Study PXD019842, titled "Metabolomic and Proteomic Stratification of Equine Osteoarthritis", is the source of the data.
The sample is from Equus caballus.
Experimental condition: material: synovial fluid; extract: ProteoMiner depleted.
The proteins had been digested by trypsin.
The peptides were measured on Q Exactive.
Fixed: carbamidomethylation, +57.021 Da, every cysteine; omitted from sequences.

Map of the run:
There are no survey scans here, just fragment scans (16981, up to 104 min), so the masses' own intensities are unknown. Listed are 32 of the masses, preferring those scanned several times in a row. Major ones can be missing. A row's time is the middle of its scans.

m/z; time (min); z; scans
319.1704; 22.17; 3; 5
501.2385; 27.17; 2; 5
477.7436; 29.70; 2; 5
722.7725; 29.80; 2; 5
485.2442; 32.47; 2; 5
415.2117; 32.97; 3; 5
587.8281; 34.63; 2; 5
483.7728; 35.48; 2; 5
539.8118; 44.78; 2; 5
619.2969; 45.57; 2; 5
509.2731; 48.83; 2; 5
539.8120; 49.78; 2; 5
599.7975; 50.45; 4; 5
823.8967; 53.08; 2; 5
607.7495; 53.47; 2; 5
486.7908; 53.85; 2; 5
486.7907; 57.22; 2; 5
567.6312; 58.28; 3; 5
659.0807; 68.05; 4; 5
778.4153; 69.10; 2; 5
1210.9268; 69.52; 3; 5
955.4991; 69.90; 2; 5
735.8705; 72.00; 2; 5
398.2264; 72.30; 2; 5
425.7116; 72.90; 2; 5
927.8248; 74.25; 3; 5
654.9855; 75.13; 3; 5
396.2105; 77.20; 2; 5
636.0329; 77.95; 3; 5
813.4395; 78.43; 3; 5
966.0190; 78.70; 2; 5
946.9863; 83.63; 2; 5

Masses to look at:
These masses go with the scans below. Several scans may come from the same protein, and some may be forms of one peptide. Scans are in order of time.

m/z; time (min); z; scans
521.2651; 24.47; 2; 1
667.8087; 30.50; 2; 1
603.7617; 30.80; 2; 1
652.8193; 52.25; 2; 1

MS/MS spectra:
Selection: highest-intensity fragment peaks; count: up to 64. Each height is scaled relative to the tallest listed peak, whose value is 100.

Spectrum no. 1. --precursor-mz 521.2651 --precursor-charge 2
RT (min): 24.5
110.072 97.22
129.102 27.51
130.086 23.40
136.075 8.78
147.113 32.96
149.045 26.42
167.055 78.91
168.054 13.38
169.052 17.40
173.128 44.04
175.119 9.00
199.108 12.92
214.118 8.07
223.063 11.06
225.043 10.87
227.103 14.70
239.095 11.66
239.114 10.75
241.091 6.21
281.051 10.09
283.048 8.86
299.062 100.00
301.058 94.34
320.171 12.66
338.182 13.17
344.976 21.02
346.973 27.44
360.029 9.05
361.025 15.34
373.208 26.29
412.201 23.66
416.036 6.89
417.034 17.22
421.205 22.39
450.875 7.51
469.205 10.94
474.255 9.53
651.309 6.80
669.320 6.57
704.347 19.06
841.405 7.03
Shortlist: {"SLHTETPEK": "high, 99%"}
Source protein: Alpha-2-macroglobulin (A2M, F6QAD8)
Ion assignments: 110.072 imm H, 129.102 y1-H2O, 130.086 y1-NH3, 147.113 y1, 173.128 a2, 320.171 b3-H2O, 338.182 b3, 373.208 y3, 412.201 y7-H2O^2+, 421.205 y7^2+, 469.205 internal HTET, 474.255 y4, 651.309 b6-H2O, 669.320 b6, 704.347 y6, 841.405 y7

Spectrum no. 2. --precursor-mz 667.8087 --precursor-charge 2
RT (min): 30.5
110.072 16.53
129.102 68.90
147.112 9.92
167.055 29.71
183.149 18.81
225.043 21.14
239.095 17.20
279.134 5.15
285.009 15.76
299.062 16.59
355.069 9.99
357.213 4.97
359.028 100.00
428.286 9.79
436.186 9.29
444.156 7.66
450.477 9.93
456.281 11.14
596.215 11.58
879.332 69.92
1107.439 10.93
Shortlist: {"KVEVPGECCEK": "high, 99%"}
Source protein: CCN family member 3 (CCN3, A0A9L0RFQ0)
Ion assignments: 129.102 y1-H2O, 147.112 y1, 357.213 b3, 428.286 a4, 436.186 y3, 444.156 internal PGEC, 456.281 b4, 596.215 y4, 879.332 y7, 1107.439 y9

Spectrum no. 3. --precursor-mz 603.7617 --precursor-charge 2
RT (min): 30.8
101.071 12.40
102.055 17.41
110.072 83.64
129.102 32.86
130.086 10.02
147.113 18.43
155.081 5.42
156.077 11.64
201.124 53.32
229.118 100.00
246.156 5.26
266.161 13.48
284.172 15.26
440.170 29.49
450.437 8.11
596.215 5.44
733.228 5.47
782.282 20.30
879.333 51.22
Against scan 2, the neutral mass is about 128.09 Da lighter. The peaks in common include scan 2's y1, y4 and y7. Shifted by that mass: scan 2's b3 to 229.118 (b2 here).
Shortlist: {"VEVPGECCEK": "high, 99%"}
Source protein: CCN family member 3 (CCN3, A0A9L0RFQ0)
Ion assignments: 102.055 imm E, 129.102 y1-H2O, 130.086 y1-NH3, 147.113 y1, 155.081 internal PG, 201.124 a2, 229.118 b2, 440.170 y7^2+, 596.215 y4, 733.228 internal PGECCE, 782.282 y6, 879.333 y7

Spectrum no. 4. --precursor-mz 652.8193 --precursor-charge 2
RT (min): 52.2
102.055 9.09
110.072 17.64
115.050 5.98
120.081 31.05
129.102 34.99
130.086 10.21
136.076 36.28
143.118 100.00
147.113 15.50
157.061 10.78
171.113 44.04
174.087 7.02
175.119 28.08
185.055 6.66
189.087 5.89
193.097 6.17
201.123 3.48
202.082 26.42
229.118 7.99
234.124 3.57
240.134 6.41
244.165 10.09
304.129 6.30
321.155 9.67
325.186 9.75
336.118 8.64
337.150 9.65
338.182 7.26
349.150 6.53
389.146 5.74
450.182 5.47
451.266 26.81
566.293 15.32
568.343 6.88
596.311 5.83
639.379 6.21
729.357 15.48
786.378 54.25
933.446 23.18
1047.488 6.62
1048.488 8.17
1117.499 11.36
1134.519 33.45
Shortlist: {"AVSNFGYDLYR": "high, 99%"}
Source protein: Serpin family F member 1 (SERPINF1, A0A9L0TIY3)
Ion assignments: 120.081 imm F, 136.076 imm Y, 143.118 a2, 171.113 b2, 174.087 internal SN-CO, 175.119 y1, 201.123 internal DL-CO, 202.082 internal SN, 229.118 internal DL, 240.134 b3-H2O, 321.155 y2-NH3, 336.118 internal GYD, 338.182 y2, 349.150 internal SNF, 451.266 y3, 566.293 y4, 729.357 y5, 786.378 y6, 933.446 y7, 1047.488 y8, 1048.488 y8 isotope, 1117.499 y9-NH3, 1134.519 y9

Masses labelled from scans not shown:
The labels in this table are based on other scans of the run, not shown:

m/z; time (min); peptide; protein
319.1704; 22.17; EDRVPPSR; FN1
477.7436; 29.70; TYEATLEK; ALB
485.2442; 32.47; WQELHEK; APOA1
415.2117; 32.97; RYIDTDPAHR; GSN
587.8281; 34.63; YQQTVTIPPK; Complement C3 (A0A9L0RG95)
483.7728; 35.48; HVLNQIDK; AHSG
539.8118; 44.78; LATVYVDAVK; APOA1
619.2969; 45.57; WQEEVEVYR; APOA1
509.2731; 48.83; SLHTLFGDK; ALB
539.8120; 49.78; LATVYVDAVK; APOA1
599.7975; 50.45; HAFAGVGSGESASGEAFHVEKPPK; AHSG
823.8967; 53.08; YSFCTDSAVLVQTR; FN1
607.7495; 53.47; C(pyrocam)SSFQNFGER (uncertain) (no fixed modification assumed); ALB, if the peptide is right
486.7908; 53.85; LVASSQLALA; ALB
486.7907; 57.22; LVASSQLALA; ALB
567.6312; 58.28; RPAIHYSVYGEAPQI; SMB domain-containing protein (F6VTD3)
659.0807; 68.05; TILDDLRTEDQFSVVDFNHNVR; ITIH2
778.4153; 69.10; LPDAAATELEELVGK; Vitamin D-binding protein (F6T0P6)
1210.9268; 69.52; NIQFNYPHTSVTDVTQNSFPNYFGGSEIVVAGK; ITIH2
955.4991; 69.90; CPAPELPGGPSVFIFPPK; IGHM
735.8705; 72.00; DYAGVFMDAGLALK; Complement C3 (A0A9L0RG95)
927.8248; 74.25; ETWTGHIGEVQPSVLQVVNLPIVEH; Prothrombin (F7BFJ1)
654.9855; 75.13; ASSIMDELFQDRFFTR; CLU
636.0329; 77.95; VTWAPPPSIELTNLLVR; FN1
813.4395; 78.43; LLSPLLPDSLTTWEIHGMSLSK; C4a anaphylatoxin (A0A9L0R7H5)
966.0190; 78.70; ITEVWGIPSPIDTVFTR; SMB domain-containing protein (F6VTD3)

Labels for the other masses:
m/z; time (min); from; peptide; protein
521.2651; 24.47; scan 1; SLHTETPEK; A2M
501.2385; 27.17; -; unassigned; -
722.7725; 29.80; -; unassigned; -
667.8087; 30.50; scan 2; KVEVPGECCEK; CCN3
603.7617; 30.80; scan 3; VEVPGECCEK; CCN3
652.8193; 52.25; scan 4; AVSNFGYDLYR; SERPINF1
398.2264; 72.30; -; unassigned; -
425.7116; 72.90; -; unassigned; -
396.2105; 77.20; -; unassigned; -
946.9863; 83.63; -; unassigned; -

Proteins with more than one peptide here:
- Scans 2 and 3: 2 peptides of CCN family member 3 (CCN3, A0A9L0RFQ0). These scans cover residues 160-170 of its 358 residues.